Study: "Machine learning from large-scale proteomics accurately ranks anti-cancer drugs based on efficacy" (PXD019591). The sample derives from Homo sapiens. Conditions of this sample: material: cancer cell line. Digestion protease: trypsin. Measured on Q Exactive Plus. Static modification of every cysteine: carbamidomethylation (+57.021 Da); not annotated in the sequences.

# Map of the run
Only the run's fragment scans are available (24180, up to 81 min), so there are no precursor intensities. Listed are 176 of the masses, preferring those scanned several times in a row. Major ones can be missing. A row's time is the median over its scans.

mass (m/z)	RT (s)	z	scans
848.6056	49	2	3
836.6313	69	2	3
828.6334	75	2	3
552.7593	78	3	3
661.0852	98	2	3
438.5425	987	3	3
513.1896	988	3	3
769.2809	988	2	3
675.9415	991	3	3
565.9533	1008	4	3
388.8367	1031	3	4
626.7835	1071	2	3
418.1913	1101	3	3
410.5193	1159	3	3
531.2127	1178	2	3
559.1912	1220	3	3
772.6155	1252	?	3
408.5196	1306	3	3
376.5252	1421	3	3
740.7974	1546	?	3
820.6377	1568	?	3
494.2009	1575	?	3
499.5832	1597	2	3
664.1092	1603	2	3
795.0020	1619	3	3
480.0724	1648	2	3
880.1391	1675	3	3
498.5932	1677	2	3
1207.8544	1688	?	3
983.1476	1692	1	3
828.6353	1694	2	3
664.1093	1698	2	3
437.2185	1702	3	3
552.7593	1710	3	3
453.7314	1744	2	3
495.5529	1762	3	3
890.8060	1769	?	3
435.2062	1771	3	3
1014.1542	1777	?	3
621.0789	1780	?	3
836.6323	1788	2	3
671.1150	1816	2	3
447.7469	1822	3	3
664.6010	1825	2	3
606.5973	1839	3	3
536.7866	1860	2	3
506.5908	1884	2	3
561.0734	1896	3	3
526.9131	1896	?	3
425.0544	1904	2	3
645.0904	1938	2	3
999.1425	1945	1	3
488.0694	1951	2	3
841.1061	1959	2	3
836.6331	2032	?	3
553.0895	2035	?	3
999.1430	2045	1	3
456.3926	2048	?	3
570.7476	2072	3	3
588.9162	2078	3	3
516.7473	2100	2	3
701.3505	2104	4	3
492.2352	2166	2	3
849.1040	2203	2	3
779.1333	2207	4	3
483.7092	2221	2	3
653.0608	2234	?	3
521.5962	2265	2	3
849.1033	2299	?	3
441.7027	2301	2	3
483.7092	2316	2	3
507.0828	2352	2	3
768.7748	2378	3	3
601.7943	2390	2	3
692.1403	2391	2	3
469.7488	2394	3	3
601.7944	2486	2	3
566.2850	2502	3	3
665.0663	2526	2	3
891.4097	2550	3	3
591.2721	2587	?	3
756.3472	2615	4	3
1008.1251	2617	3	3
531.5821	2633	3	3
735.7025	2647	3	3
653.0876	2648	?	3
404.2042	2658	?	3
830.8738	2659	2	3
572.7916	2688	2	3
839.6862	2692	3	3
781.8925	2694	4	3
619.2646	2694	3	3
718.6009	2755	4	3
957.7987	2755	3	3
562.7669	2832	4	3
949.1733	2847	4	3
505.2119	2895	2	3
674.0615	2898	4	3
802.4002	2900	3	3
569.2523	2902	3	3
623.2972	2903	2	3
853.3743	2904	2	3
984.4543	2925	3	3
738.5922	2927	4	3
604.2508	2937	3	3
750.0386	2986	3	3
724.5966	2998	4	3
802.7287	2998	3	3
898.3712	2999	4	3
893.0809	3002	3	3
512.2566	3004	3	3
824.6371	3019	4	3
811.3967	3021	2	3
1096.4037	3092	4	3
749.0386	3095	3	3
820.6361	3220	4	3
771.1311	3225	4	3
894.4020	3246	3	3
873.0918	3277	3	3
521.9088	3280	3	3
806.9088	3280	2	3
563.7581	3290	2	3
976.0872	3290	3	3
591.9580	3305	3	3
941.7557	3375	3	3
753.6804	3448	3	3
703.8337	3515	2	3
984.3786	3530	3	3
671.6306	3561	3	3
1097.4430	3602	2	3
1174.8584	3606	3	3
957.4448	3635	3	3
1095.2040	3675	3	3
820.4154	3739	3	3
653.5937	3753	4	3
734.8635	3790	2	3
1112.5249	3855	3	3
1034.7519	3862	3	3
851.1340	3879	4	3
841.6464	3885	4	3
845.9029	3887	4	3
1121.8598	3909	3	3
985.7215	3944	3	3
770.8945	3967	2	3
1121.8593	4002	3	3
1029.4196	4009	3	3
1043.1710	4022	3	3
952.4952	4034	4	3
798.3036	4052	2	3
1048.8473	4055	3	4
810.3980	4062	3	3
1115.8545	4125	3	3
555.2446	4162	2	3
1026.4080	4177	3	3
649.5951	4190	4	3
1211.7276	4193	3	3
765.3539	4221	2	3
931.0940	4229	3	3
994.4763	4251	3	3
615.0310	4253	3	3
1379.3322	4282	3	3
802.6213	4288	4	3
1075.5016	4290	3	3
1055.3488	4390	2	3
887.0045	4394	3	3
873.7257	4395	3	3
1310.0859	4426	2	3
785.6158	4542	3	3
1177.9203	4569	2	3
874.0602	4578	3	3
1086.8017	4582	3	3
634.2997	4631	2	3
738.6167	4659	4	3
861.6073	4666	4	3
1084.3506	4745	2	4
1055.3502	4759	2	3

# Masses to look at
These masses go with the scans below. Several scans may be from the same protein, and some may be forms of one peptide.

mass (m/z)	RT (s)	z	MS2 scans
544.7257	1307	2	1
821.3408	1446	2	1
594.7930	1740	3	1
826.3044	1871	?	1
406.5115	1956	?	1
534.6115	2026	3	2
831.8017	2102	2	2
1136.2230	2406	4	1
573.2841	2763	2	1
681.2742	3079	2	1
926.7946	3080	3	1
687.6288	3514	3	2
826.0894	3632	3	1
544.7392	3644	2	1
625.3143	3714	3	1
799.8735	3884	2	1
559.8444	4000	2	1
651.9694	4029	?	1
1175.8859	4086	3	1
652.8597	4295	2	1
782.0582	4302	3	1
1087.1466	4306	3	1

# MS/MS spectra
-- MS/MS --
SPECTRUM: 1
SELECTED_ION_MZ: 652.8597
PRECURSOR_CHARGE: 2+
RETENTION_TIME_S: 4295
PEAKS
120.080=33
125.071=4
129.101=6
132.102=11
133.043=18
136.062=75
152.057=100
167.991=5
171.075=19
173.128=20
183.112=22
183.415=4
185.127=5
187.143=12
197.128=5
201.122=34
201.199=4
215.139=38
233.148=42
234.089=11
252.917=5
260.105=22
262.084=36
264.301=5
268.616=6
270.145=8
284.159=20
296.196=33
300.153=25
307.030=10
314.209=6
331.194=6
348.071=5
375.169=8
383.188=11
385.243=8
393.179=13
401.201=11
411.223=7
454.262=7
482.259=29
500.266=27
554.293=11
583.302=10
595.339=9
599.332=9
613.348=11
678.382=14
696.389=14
Peaks accounted for: 233.15 y2; 215.14 y2-H2O; 201.12 b2; 296.20 b3-H2O; 482.26 b5-H2O; 500.27 b5; 300.15 internal-LAD; 183.11 b2-H2O; 173.13 a2; 133.04 C(cam) immonium; 696.39 b7-H2O; 393.18 y3; 401.20 internal-TLAD; 132.10 y1; 613.35 b6; 595.34 b6-H2O; 385.24 b4; 375.17 y3-H2O; 314.21 b3
Suggested sequence: VTLADITVVCTL
Probability: 99%

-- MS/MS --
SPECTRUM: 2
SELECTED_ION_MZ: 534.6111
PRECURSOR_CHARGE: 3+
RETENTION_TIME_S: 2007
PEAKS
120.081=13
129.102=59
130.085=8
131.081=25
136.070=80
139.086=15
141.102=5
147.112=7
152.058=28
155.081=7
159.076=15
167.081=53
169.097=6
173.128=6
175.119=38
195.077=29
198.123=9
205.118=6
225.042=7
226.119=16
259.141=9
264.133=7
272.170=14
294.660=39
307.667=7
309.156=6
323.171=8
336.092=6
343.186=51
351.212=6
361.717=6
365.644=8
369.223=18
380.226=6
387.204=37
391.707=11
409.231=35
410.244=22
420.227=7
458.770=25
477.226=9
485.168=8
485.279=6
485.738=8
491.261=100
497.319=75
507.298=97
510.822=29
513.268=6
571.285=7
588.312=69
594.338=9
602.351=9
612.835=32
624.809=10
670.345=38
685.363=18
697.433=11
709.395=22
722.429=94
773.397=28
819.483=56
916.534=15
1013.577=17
Peaks accounted for: 491.26 b5-H3PO4; 507.30 y9²⁺; 722.43 y6; 497.32 y4; 588.31 b6-H3PO4; 129.10 y1-H2O; 819.48 y7; 458.77 y8²⁺; 410.24 y7²⁺; 685.36 b7-H3PO4; 1013.58 y9; 226.12 internal-PQ; 916.53 y8; 198.12 internal-PQ-CO; 323.17 internal-PPQ; 130.09 y1-NH3; 147.11 y1; 361.72 y6²⁺; 351.21 internal-PPR; 169.10 b2-H3PO4
Suggested sequence: VS(ph)PPQPPPPQPPRK
Probability: 99%

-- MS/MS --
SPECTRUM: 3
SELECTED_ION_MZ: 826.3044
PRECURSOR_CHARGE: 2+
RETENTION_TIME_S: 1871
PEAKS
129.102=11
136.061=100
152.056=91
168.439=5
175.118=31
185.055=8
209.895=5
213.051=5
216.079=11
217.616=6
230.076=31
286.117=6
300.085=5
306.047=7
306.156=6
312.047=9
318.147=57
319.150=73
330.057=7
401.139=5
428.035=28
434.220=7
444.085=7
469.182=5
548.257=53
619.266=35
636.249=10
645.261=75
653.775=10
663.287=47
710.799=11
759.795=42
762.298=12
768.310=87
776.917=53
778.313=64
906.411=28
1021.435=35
Peaks accounted for: 778.31 y6; 548.26 y4; 663.29 y5; 759.80 y12-H2O²⁺; 619.27 y10-H3PO4²⁺; 1021.44 y8; 175.12 y1; 230.08 b2; 906.41 y7; 434.22 y3; 306.16 y2; 300.09 b3-NH3; 213.05 b2-NH3
Suggested sequence: DNSS(ph)FDKDDNQMR
Probability: 90%
Not ruled out: DNS(ph)SFDKDDNQMR, 10%
The doubt is over which residue is modified.

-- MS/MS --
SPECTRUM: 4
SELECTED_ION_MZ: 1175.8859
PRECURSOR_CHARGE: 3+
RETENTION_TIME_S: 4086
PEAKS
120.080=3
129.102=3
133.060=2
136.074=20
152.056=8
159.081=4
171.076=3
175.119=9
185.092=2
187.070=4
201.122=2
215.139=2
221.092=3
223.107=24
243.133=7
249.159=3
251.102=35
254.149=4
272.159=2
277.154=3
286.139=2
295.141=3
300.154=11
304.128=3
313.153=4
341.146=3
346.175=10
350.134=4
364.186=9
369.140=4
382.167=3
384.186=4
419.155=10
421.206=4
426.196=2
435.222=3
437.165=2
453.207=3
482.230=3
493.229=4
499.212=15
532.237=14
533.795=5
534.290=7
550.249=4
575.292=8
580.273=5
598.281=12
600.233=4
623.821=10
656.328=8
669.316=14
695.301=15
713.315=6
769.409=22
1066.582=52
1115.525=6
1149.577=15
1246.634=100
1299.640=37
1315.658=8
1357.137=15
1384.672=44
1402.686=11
Peaks accounted for: 1246.63 y11; 251.10 b2; 223.11 a2; 769.41 y6; 136.07 Y immonium; 695.30 b6-H2O; 499.21 internal-PSQAD; 1149.58 y10; 532.24 b5-H2O; 598.28 internal-PSQADV; 1402.69 y13-H3PO4; 300.15 internal-IEG; 623.82 y11²⁺; 346.18 b3-H2O; 364.19 b3; 175.12 y1; 575.29 y10²⁺; 656.33 y5; 1315.66 y12-H3PO4; 243.13 internal-IE; 713.32 b6; 350.13 internal-EGY; 550.25 b5; 187.07 internal-EG; 493.23 b4; 384.19 internal-PSQA; 277.15 internal-YI; 120.08 F immonium; 221.09 internal-GY; 249.16 internal-YI-CO; 286.14 internal-ADV; 215.14 internal-IE-CO; 185.09 internal-PS
Suggested sequence: SYIEGYVPSQADVAVFEAVSS(ph)PPPADLCHALR
Probability: 85%

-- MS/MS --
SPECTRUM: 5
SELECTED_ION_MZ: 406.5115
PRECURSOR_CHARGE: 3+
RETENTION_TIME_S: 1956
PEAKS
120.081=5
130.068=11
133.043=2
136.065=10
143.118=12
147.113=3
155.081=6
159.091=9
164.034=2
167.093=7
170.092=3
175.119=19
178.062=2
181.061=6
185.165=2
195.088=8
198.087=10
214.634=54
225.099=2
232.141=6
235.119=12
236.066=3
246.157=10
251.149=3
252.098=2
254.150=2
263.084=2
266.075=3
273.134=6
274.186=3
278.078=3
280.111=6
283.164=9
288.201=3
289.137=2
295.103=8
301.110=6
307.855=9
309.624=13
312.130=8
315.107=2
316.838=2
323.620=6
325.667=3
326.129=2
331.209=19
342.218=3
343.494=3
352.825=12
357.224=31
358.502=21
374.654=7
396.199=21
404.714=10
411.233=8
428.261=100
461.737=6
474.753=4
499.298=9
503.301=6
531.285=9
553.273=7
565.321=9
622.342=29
Peaks accounted for: 428.26 y4; 214.63 y4²⁺; 622.34 y6; 396.20 y7-NH3²⁺; 175.12 y1; 331.21 y3; 235.12 internal-HP; 404.71 y7²⁺; 198.09 b2-H3PO4; 283.16 y5²⁺; 565.32 y5; 159.09 W immonium; 312.13 b3-H3PO4; 411.23 y4-NH3; 195.09 internal-GH; 167.09 internal-GH-CO; 461.74 y8²⁺; 155.08 internal-PG; 274.19 y2; 254.15 internal-PGV
Suggested sequence: S(ph)QNWGHPGVR
Probability: 99%

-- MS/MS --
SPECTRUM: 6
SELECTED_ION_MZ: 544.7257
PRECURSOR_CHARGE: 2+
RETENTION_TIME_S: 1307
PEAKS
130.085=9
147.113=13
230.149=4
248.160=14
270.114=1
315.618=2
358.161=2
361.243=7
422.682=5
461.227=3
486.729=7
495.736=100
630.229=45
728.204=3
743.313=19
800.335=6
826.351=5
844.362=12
Peaks accounted for: 495.74 precursor-H3PO4²⁺; 630.23 b5-H3PO4; 743.31 b6-H3PO4; 248.16 y2; 147.11 y1; 844.36 b7-H3PO4; 130.09 y1-NH3; 361.24 y3; 422.68 b7-H3PO4²⁺; 230.15 y2-H2O; 461.23 y7²⁺; 728.20 b5; 315.62 b5-H3PO4²⁺
Suggested sequence: S(ph)RECDITK
Probability: 99%

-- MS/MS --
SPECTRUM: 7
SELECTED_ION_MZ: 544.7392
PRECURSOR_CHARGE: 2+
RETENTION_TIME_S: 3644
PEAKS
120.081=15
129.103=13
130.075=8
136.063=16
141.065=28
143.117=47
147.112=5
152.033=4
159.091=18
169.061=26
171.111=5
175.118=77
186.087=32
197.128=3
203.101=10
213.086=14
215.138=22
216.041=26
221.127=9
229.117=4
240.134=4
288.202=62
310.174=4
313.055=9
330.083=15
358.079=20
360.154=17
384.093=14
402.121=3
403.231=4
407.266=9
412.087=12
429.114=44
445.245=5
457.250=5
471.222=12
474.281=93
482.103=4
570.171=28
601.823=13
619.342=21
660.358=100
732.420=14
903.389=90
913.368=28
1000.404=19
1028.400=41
Peaks accounted for: 660.36 y4; 474.28 y3; 903.39 y5; 175.12 y1; 288.20 y2; 429.11 b3; 186.09 b2; 169.06 b2-NH3; 216.04 Y(ph) immonium; 358.08 internal-NY(ph); 1000.40 y6-NH3; 159.09 W immonium; 330.08 internal-NY(ph)-CO; 412.09 b3-NH3; 457.25 y3-NH3
Suggested sequence: ANY(ph)WWLR
Probability: 99%

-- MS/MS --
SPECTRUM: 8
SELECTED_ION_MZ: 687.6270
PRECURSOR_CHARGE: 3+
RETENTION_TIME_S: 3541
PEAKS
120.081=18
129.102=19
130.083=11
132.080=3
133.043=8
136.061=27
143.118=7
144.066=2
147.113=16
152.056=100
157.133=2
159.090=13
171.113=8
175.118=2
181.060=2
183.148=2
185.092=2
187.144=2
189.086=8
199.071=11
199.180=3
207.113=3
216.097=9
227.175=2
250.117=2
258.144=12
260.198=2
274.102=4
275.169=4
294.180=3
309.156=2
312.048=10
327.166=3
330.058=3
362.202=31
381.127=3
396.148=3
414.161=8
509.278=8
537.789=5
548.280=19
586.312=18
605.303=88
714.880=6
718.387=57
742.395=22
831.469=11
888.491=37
Peaks accounted for: 605.30 y5; 718.39 y6; 888.49 y8; 362.20 y3; 129.10 y1-H2O; 548.28 y4; 147.11 y1; 159.09 W immonium; 258.14 y2-NH3; 831.47 y7; 199.07 b2-H2O; 216.10 internal-SQ; 133.04 C(cam) immonium; 414.16 b4-H3PO4; 189.09 a2; 171.11 internal-GL; 143.12 internal-GL-CO; 275.17 y2; 274.10 internal-SEG; 199.18 internal-LL-CO; 227.18 internal-LL; 185.09 internal-PS
Suggested sequence: DTQS(ph)PSTCSEGLLGWSQK
Probability: 70%
Not ruled out: DT(ph)QSPSTCSEGLLGWSQK, 15%; DTQSPS(ph)TCSEGLLGWSQK, 5%
The doubt is over which residue is modified.

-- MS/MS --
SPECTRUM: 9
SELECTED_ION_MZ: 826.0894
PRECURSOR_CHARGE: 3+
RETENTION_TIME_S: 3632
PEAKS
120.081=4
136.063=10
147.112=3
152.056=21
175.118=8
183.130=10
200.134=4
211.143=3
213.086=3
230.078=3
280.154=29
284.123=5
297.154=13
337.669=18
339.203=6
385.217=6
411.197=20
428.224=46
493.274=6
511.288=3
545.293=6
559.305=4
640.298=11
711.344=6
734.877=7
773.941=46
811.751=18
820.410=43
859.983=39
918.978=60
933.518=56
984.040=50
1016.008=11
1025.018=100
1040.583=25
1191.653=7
Peaks accounted for: -
Suggested sequence: unassigned

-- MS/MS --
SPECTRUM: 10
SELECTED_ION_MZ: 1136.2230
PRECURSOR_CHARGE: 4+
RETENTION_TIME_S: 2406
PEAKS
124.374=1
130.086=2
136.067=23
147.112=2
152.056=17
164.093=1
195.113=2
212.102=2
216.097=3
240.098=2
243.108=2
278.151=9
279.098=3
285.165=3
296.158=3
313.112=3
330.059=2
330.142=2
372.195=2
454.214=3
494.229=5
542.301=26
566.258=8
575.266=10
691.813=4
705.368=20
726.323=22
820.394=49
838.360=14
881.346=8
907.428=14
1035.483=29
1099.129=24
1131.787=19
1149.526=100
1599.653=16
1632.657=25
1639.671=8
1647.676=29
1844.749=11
Peaks accounted for: 1149.53 b10; 820.39 b7; 1035.48 b9; 542.30 b5; 1632.66 y14; 705.37 b6; 1131.79 y29³⁺; 1599.65 y28-H3PO4²⁺; 907.43 b8; 838.36 y7; 1844.75 y16; 575.27 b10²⁺; 278.15 y2; 1639.67 y28-H2O²⁺; 566.26 b10-H2O²⁺; 494.23 y4; 216.10 internal-QS; 454.21 b8²⁺; 296.16 internal-PPT; 285.17 b2; 279.10 internal-YD; 372.20 b3; 130.09 y1-NH3; 195.11 internal-PP; 243.11 internal-QN; 212.10 internal-NP; 330.14 internal-SQN; 147.11 y1
Suggested sequence: RQSGLYDSQNPPTVNNCAQDRES(ph)PDGSYTEEQSQESEMK
Probability: 70%
Not ruled out: RQSGLYDSQNPPT(ph)VNNCAQDRESPDGSYTEEQSQESEMK, 10%
The doubt is over which residue is modified.

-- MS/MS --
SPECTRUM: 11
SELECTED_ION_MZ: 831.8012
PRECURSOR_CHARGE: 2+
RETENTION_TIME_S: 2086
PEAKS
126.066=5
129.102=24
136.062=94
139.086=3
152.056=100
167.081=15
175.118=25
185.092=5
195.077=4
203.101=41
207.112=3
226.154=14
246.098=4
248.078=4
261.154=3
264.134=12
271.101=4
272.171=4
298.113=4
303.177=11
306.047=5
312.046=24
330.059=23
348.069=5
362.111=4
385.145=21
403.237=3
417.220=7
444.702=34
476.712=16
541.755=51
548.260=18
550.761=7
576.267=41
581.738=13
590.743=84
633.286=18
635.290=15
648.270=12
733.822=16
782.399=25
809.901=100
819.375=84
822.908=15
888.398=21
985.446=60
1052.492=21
Peaks accounted for: 590.74 y10²⁺; 819.38 y7; 985.45 y9-H3PO4; 541.76 y10-H3PO4²⁺; 444.70 y8-H3PO4²⁺; 175.12 y1; 888.40 y8-H3PO4; 385.15 b4-H3PO4; 548.26 y4; 635.29 y5; 581.74 y10-H2O²⁺; 303.18 y2; 417.22 y3; 298.11 b3-H2O; 362.11 internal-S(ph)PP
Suggested sequence: NSNS(ph)PPS(ph)PSSMNQR
Probability: 60%
Not ruled out: NS(ph)NSPPS(ph)PSSMNQR, 40%
The doubt is over which residue is modified.

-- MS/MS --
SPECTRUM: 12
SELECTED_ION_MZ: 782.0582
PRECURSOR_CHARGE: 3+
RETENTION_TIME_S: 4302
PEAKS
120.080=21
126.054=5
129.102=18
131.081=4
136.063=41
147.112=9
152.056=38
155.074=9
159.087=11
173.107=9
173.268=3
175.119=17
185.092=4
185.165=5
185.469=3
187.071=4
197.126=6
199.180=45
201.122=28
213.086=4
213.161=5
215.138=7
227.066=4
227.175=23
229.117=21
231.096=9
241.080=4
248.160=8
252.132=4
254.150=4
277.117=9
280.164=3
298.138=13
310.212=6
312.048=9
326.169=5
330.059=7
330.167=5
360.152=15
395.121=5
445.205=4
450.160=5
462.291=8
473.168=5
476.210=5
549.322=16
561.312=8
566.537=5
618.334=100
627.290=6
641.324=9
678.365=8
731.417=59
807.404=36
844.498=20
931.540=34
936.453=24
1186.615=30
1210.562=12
Peaks accounted for: 618.33 y5; 731.42 y6; 199.18 a2; 931.54 y8; 1186.62 y11-H3PO4; 201.12 internal-SL; 227.18 b2; 229.12 internal-EV; 120.08 F immonium; 844.50 y7; 175.12 y1; 231.10 internal-TE; 561.31 y4; 215.14 internal-LT; 310.21 b3-H2O; 197.13 internal-LT-H2O; 330.17 internal-TEV; 476.21 internal-VDFN; 187.07 internal-DA; 213.09 internal-TE-H2O
Suggested sequence: LLTEVDFNKS(ph)DASLLGSLWR
Probability: 80%
Not ruled out: LLTEVDFNKSDAS(ph)LLGSLWR, 5%
The doubt is over which residue is modified.

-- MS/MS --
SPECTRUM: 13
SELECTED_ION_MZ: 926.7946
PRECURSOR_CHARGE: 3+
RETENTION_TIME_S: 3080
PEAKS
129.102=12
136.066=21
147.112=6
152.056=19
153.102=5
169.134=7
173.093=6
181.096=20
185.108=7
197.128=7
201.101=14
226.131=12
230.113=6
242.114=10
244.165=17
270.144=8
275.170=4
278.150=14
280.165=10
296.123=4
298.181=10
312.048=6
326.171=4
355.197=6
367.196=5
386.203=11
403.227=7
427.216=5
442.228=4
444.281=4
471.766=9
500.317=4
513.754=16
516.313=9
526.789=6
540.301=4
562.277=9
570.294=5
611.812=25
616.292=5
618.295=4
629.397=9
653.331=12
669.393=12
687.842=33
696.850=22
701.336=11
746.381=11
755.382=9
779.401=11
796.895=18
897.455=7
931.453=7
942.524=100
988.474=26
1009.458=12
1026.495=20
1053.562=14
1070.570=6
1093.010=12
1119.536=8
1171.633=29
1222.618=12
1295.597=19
Peaks accounted for: 942.52 y8; 1171.63 y10; 611.81 b12-H3PO4²⁺; 1026.50 b10-H3PO4; 181.10 b2-H3PO4; 513.75 b10-H3PO4²⁺; 278.15 b3-H3PO4; 1053.56 y9-NH3; 1222.62 b12-H3PO4; 129.10 y1-H2O; 386.20 y3-NH3; 701.34 b7-H3PO4; 516.31 y4; 562.28 b11-H3PO4²⁺; 629.40 y5; 755.38 b15-H3PO4²⁺; 471.77 y8²⁺; 270.14 internal-PTA; 897.46 b9-H3PO4; 403.23 y3; 197.13 internal-PV; 169.13 internal-PV-CO; 526.79 y9-H2O²⁺; 173.09 internal-TA; 147.11 y1; 230.11 internal-TQ; 427.22 internal-EPVT; 367.20 internal-PPTA; 275.17 y2; 540.30 internal-PSELL; 618.30 internal-PPTANH; 326.17 internal-PVE
Suggested sequence: T(ph)PPTANHPVEPVTSVTQPSELLQQK
Probability: 98%

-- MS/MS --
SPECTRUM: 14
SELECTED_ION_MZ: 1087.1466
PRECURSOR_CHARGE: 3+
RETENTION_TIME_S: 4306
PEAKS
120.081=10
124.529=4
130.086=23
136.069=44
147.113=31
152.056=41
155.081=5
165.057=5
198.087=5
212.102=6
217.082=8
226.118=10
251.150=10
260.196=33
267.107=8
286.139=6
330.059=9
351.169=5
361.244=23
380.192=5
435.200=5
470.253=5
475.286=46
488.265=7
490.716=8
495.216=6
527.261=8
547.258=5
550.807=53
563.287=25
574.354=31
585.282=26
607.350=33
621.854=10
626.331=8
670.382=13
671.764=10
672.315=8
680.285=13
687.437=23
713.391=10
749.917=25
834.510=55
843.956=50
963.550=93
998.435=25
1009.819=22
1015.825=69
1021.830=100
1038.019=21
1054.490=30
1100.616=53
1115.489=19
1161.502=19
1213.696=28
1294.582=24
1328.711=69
Peaks accounted for: 963.55 y8; 1328.71 y11; 834.51 y7; 550.81 y9²⁺; 1100.62 y9; 843.96 y15²⁺; 475.29 y4; 260.20 y2; 607.35 y10²⁺; 574.35 y5; 147.11 y1; 1054.49 precursor-H3PO4³⁺; 1213.70 y10; 585.28 b5-H3PO4; 749.92 y13²⁺; 361.24 y3; 687.44 y6; 130.09 y1-NH3; 251.15 internal-LH; 120.08 F immonium; 672.32 b6-H3PO4; 267.11 internal-HE; 527.26 internal-LHEF; 217.08 internal-TD; 495.22 internal-DLHE; 286.14 internal-GID; 380.19 internal-LHE; 470.25 b4-H3PO4
Suggested sequence: MLS(ph)RDSS(ph)QEYTDSTGIDLHEFLVNTLK
Probability: 25%
Not ruled out: MLS(ph)RDSSQEY(ph)TDSTGIDLHEFLVNTLK, 25%; MLSRDS(ph)SQEY(ph)TDSTGIDLHEFLVNTLK, 10%; MLSRDS(ph)S(ph)QEYTDSTGIDLHEFLVNTLK, 10%
The doubt is over which residue is modified.

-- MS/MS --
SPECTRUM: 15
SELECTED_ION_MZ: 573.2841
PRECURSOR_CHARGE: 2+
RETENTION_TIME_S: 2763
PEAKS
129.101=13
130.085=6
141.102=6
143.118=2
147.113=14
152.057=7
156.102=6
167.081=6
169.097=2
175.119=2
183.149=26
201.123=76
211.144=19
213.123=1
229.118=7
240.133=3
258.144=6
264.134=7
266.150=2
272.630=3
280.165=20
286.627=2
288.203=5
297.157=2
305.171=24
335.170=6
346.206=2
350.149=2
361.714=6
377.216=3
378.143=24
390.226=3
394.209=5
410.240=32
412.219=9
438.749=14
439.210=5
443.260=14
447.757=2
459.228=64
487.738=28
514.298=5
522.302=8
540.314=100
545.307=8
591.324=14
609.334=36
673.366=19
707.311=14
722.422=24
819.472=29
Peaks accounted for: 540.31 y5; 201.12 a2; 459.23 y8²⁺; 609.33 y6-H3PO4; 410.24 y8-H3PO4²⁺; 819.47 y8-H3PO4; 183.15 internal-IP-CO; 722.42 y7-H3PO4; 305.17 y6-H3PO4²⁺; 378.14 internal-PLS(ph); 211.14 internal-IP; 147.11 y1; 443.26 y4; 707.31 y6; 129.10 y1-H2O; 229.12 b2; 361.71 y7-H3PO4²⁺; 141.10 internal-PA-CO; 130.09 y1-NH3; 258.14 y2-NH3; 394.21 internal-PPAQ; 346.21 y3; 169.10 internal-PA; 266.15 internal-PPA; 297.16 internal-PAQ
Suggested sequence: DIPLS(ph)PPAQK
Probability: 99%

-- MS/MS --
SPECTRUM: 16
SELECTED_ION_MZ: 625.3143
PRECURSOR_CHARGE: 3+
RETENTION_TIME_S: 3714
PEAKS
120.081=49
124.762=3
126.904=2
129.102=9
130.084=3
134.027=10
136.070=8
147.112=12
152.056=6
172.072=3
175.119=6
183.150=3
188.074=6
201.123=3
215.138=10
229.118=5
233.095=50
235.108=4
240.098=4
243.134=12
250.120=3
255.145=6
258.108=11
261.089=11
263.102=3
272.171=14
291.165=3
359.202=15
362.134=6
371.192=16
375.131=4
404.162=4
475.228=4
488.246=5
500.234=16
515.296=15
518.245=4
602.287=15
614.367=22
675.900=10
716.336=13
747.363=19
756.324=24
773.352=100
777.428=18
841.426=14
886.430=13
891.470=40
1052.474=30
Peaks accounted for: 773.35 y7; 120.08 F immonium; 756.32 y7-NH3; 371.19 b3; 500.23 b4; 602.29 y5; 359.20 y3; 841.43 b7; 272.17 y2; 886.43 y8; 716.34 y6; 243.13 b2; 258.11 internal-EQ; 215.14 a2; 255.15 y2-NH3; 175.12 y1; 229.12 internal-LD; 488.25 y4; 240.10 internal-EQ-H2O; 235.11 internal-DF-CO; 263.10 internal-DF; 172.07 internal-GN; 201.12 internal-LD-CO
Suggested sequence: LEQEILDFIGNNESPR
Probability: 99%

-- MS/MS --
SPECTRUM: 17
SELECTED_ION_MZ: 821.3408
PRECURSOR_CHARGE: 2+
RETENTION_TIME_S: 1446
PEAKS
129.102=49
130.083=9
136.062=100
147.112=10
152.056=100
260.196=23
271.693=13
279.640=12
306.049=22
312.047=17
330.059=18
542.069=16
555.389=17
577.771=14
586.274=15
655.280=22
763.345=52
Peaks accounted for: 129.10 y1-H2O; 260.20 y2; 655.28 b6; 577.77 y10-H3PO4²⁺; 147.11 y1
Suggested sequence: STNSHQS(ph)STENELK
Probability: 40%
Not ruled out: STNSHQSS(ph)TENELK, 35%; STNSHQSST(ph)ENELK, 15%
The doubt is over which residue is modified.

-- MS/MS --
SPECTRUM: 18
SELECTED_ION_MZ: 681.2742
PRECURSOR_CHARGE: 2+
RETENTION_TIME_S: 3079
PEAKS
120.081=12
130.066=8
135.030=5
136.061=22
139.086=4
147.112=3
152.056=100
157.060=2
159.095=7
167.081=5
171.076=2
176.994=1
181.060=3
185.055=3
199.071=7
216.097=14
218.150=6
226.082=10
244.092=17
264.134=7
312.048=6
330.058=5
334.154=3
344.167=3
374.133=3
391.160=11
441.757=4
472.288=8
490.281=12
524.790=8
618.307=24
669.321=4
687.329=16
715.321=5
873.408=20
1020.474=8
Peaks accounted for: 618.31 y6; 873.41 y8-H3PO4; 244.09 b2; 687.33 y7-H3PO4; 216.10 a2; 120.08 F immonium; 391.16 b3; 226.08 b2-H2O; 1020.47 y9-H3PO4; 218.15 y2; 147.11 y1; 374.13 b3-NH3; 344.17 y7-H3PO4²⁺
Suggested sequence: NEFWS(ph)PSSEAK
Probability: 99%

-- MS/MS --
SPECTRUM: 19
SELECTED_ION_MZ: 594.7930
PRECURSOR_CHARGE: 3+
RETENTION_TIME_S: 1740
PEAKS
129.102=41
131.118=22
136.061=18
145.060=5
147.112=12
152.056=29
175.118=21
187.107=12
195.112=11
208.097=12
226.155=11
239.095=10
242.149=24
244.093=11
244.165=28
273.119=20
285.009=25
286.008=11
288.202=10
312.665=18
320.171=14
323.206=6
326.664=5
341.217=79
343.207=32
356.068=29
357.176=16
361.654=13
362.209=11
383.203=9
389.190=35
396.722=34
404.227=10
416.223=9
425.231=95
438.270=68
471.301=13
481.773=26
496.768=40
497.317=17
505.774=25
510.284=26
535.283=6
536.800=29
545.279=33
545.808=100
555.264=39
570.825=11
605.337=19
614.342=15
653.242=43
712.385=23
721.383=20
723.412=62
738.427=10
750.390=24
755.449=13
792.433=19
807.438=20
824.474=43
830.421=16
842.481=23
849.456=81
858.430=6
Peaks accounted for: -
Suggested sequence: no reliable match

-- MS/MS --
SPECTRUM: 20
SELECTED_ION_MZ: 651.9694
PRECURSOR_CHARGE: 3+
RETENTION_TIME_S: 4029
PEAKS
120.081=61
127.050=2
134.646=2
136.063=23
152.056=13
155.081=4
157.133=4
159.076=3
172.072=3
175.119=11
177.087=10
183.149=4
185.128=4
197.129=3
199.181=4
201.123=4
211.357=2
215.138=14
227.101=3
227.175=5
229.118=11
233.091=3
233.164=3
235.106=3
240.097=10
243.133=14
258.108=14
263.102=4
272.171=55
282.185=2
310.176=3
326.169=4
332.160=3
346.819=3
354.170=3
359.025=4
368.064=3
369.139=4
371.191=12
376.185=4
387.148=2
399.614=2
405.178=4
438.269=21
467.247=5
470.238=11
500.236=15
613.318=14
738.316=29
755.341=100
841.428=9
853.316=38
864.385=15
Against scan 16, this peptide measures about 79.97 Da heavier. Shared peaks include scan 16's b2, b3, b4, b7, y1 and y2. Moved by the same mass: that scan's y7 to 853.32.
Peaks accounted for: 755.34 y7-H3PO4; 120.08 F immonium; 272.17 y2; 853.32 y7; 500.24 b4; 215.14 a2; 613.32 b5; 243.13 b2; 258.11 internal-EQ; 371.19 b3; 470.24 y4-H3PO4; 229.12 internal-LD; 175.12 y1; 240.10 internal-EQ-H2O; 841.43 b7; 227.18 internal-IL; 199.18 internal-IL-CO; 376.19 internal-LDF; 201.12 internal-LD-CO; 263.10 internal-DF; 369.14 internal-EQE-H2O; 235.11 internal-DF-CO; 172.07 internal-GN; 387.15 internal-EQE
Suggested sequence: LEQEILDFIGNNES(ph)PR
Probability: 99%

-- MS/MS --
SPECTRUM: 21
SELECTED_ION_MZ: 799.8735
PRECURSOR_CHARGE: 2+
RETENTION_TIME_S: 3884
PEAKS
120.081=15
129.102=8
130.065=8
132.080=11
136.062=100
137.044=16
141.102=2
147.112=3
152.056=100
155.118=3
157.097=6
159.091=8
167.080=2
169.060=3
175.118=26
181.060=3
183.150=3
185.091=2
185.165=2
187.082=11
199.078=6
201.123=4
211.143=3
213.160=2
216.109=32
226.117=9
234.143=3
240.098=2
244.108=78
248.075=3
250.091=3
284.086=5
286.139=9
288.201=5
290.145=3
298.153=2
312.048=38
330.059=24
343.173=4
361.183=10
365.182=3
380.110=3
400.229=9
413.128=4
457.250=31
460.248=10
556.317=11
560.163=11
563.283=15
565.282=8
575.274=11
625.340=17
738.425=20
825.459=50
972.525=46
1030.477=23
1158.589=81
Peaks accounted for: 1158.59 y11-H3PO4; 244.11 b2; 825.46 y8-H3PO4; 972.53 y9-H3PO4; 216.11 a2; 457.25 y4; 175.12 y1; 738.43 y7-H3PO4; 625.34 y6-H3PO4; 120.08 F immonium; 556.32 y5; 226.12 internal-PQ; 400.23 y3; 286.14 internal-VGE; 129.10 internal-VG-CO; 159.09 W immonium; 157.10 internal-VG; 343.17 b3; 201.12 internal-SL
Suggested sequence: GWVGEFSLS(ph)VGPQR
Probability: 99%

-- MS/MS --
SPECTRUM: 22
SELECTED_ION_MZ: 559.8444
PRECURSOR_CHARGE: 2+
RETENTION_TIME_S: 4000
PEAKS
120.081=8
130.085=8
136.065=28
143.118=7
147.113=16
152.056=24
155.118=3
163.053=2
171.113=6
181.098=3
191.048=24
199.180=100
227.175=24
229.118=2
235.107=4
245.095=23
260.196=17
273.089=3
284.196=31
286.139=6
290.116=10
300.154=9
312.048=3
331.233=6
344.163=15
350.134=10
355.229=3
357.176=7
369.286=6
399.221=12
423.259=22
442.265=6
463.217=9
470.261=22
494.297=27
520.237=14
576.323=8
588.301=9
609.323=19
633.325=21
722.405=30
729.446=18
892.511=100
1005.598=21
Peaks accounted for: 892.51 y8; 199.18 a2; 284.20 b3; 722.41 y6; 494.30 y4; 227.18 b2; 423.26 y3; 1005.60 y9; 609.32 y5; 260.20 y2; 147.11 y1; 399.22 internal-GLLD; 350.13 internal-DAY; 300.15 internal-LDA; 463.22 internal-LDAY; 130.09 y1-NH3; 143.12 internal-LG-CO; 171.11 internal-LG; 235.11 internal-AY; 229.12 internal-LD
Suggested sequence: ILGLLDAYLK
Probability: 99%

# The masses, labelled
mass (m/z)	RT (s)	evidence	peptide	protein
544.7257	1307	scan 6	S(ph)RECDITK	PPIG
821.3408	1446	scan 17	STNSHQS(ph)STENELK (site uncertain)	R3HDM1
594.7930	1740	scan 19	unassigned	-
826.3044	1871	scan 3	DNSS(ph)FDKDDNQMR (site uncertain)	R3HDM1
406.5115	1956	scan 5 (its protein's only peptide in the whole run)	S(ph)QNWGHPGVR	BANK1 (rests on one peptide)
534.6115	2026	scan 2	VS(ph)PPQPPPPQPPRK	SF1
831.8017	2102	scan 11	NSNS(ph)PPS(ph)PSSMNQR (site uncertain)	IRF2BP2
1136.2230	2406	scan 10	RQSGLYDSQNPPTVNNCAQDRES(ph)PDGSYTEEQSQESEMK (site uncertain)	FNBP1
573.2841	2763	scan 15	DIPLS(ph)PPAQK	ARHGAP25
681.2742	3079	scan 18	NEFWS(ph)PSSEAK	ARHGAP25
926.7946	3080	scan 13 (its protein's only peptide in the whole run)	T(ph)PPTANHPVEPVTSVTQPSELLQQK	SEC24B (rests on one peptide)
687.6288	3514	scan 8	DTQS(ph)PSTCSEGLLGWSQK (site uncertain)	TNKS1BP1
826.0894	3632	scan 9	unassigned	-
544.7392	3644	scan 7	ANY(ph)WWLR	ATIC
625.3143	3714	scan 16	LEQEILDFIGNNESPR	R3HDM1
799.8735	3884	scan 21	GWVGEFSLS(ph)VGPQR	TNKS1BP1
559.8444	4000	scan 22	ILGLLDAYLK	EEF1G
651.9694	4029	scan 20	LEQEILDFIGNNES(ph)PR	R3HDM1
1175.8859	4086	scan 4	SYIEGYVPSQADVAVFEAVSS(ph)PPPADLCHALR	EEF1B2
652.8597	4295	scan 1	VTLADITVVCTL	EEF1G
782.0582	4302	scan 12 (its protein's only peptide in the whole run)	LLTEVDFNKS(ph)DASLLGSLWR (site uncertain)	BLM (rests on one peptide)
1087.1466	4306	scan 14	MLS(ph)RDSS(ph)QEYTDSTGIDLHEFLVNTLK (only a guess)	R3HDM1 (or a close relative), if the peptide is right

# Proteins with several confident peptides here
- Scans 1 and 22: 2 peptides of Elongation factor 1-gamma (EEF1G, P26641). These scans cover residues 138-147 and 157-168 of its 437 residues.
- Scans 3, 16, 17 and 20: 3 peptides of R3H domain-containing protein 1 (R3HDM1, Q15032). These scans cover residues 174-189, 259-271 and 340-353 of its 1099 residues. Scan 14 may belong here too.
- Scans 8 and 21: 2 peptides of 182 kDa tankyrase-1-binding protein (TNKS1BP1, Q9C0C2). These scans cover residues 709-726 and 1085-1098 of its 1729 residues.
- Scans 15 and 18: 2 peptides of Rho GTPase-activating protein 25 (ARHGAP25, P42331). These scans cover residues 358-367 and 467-477 of its 645 residues.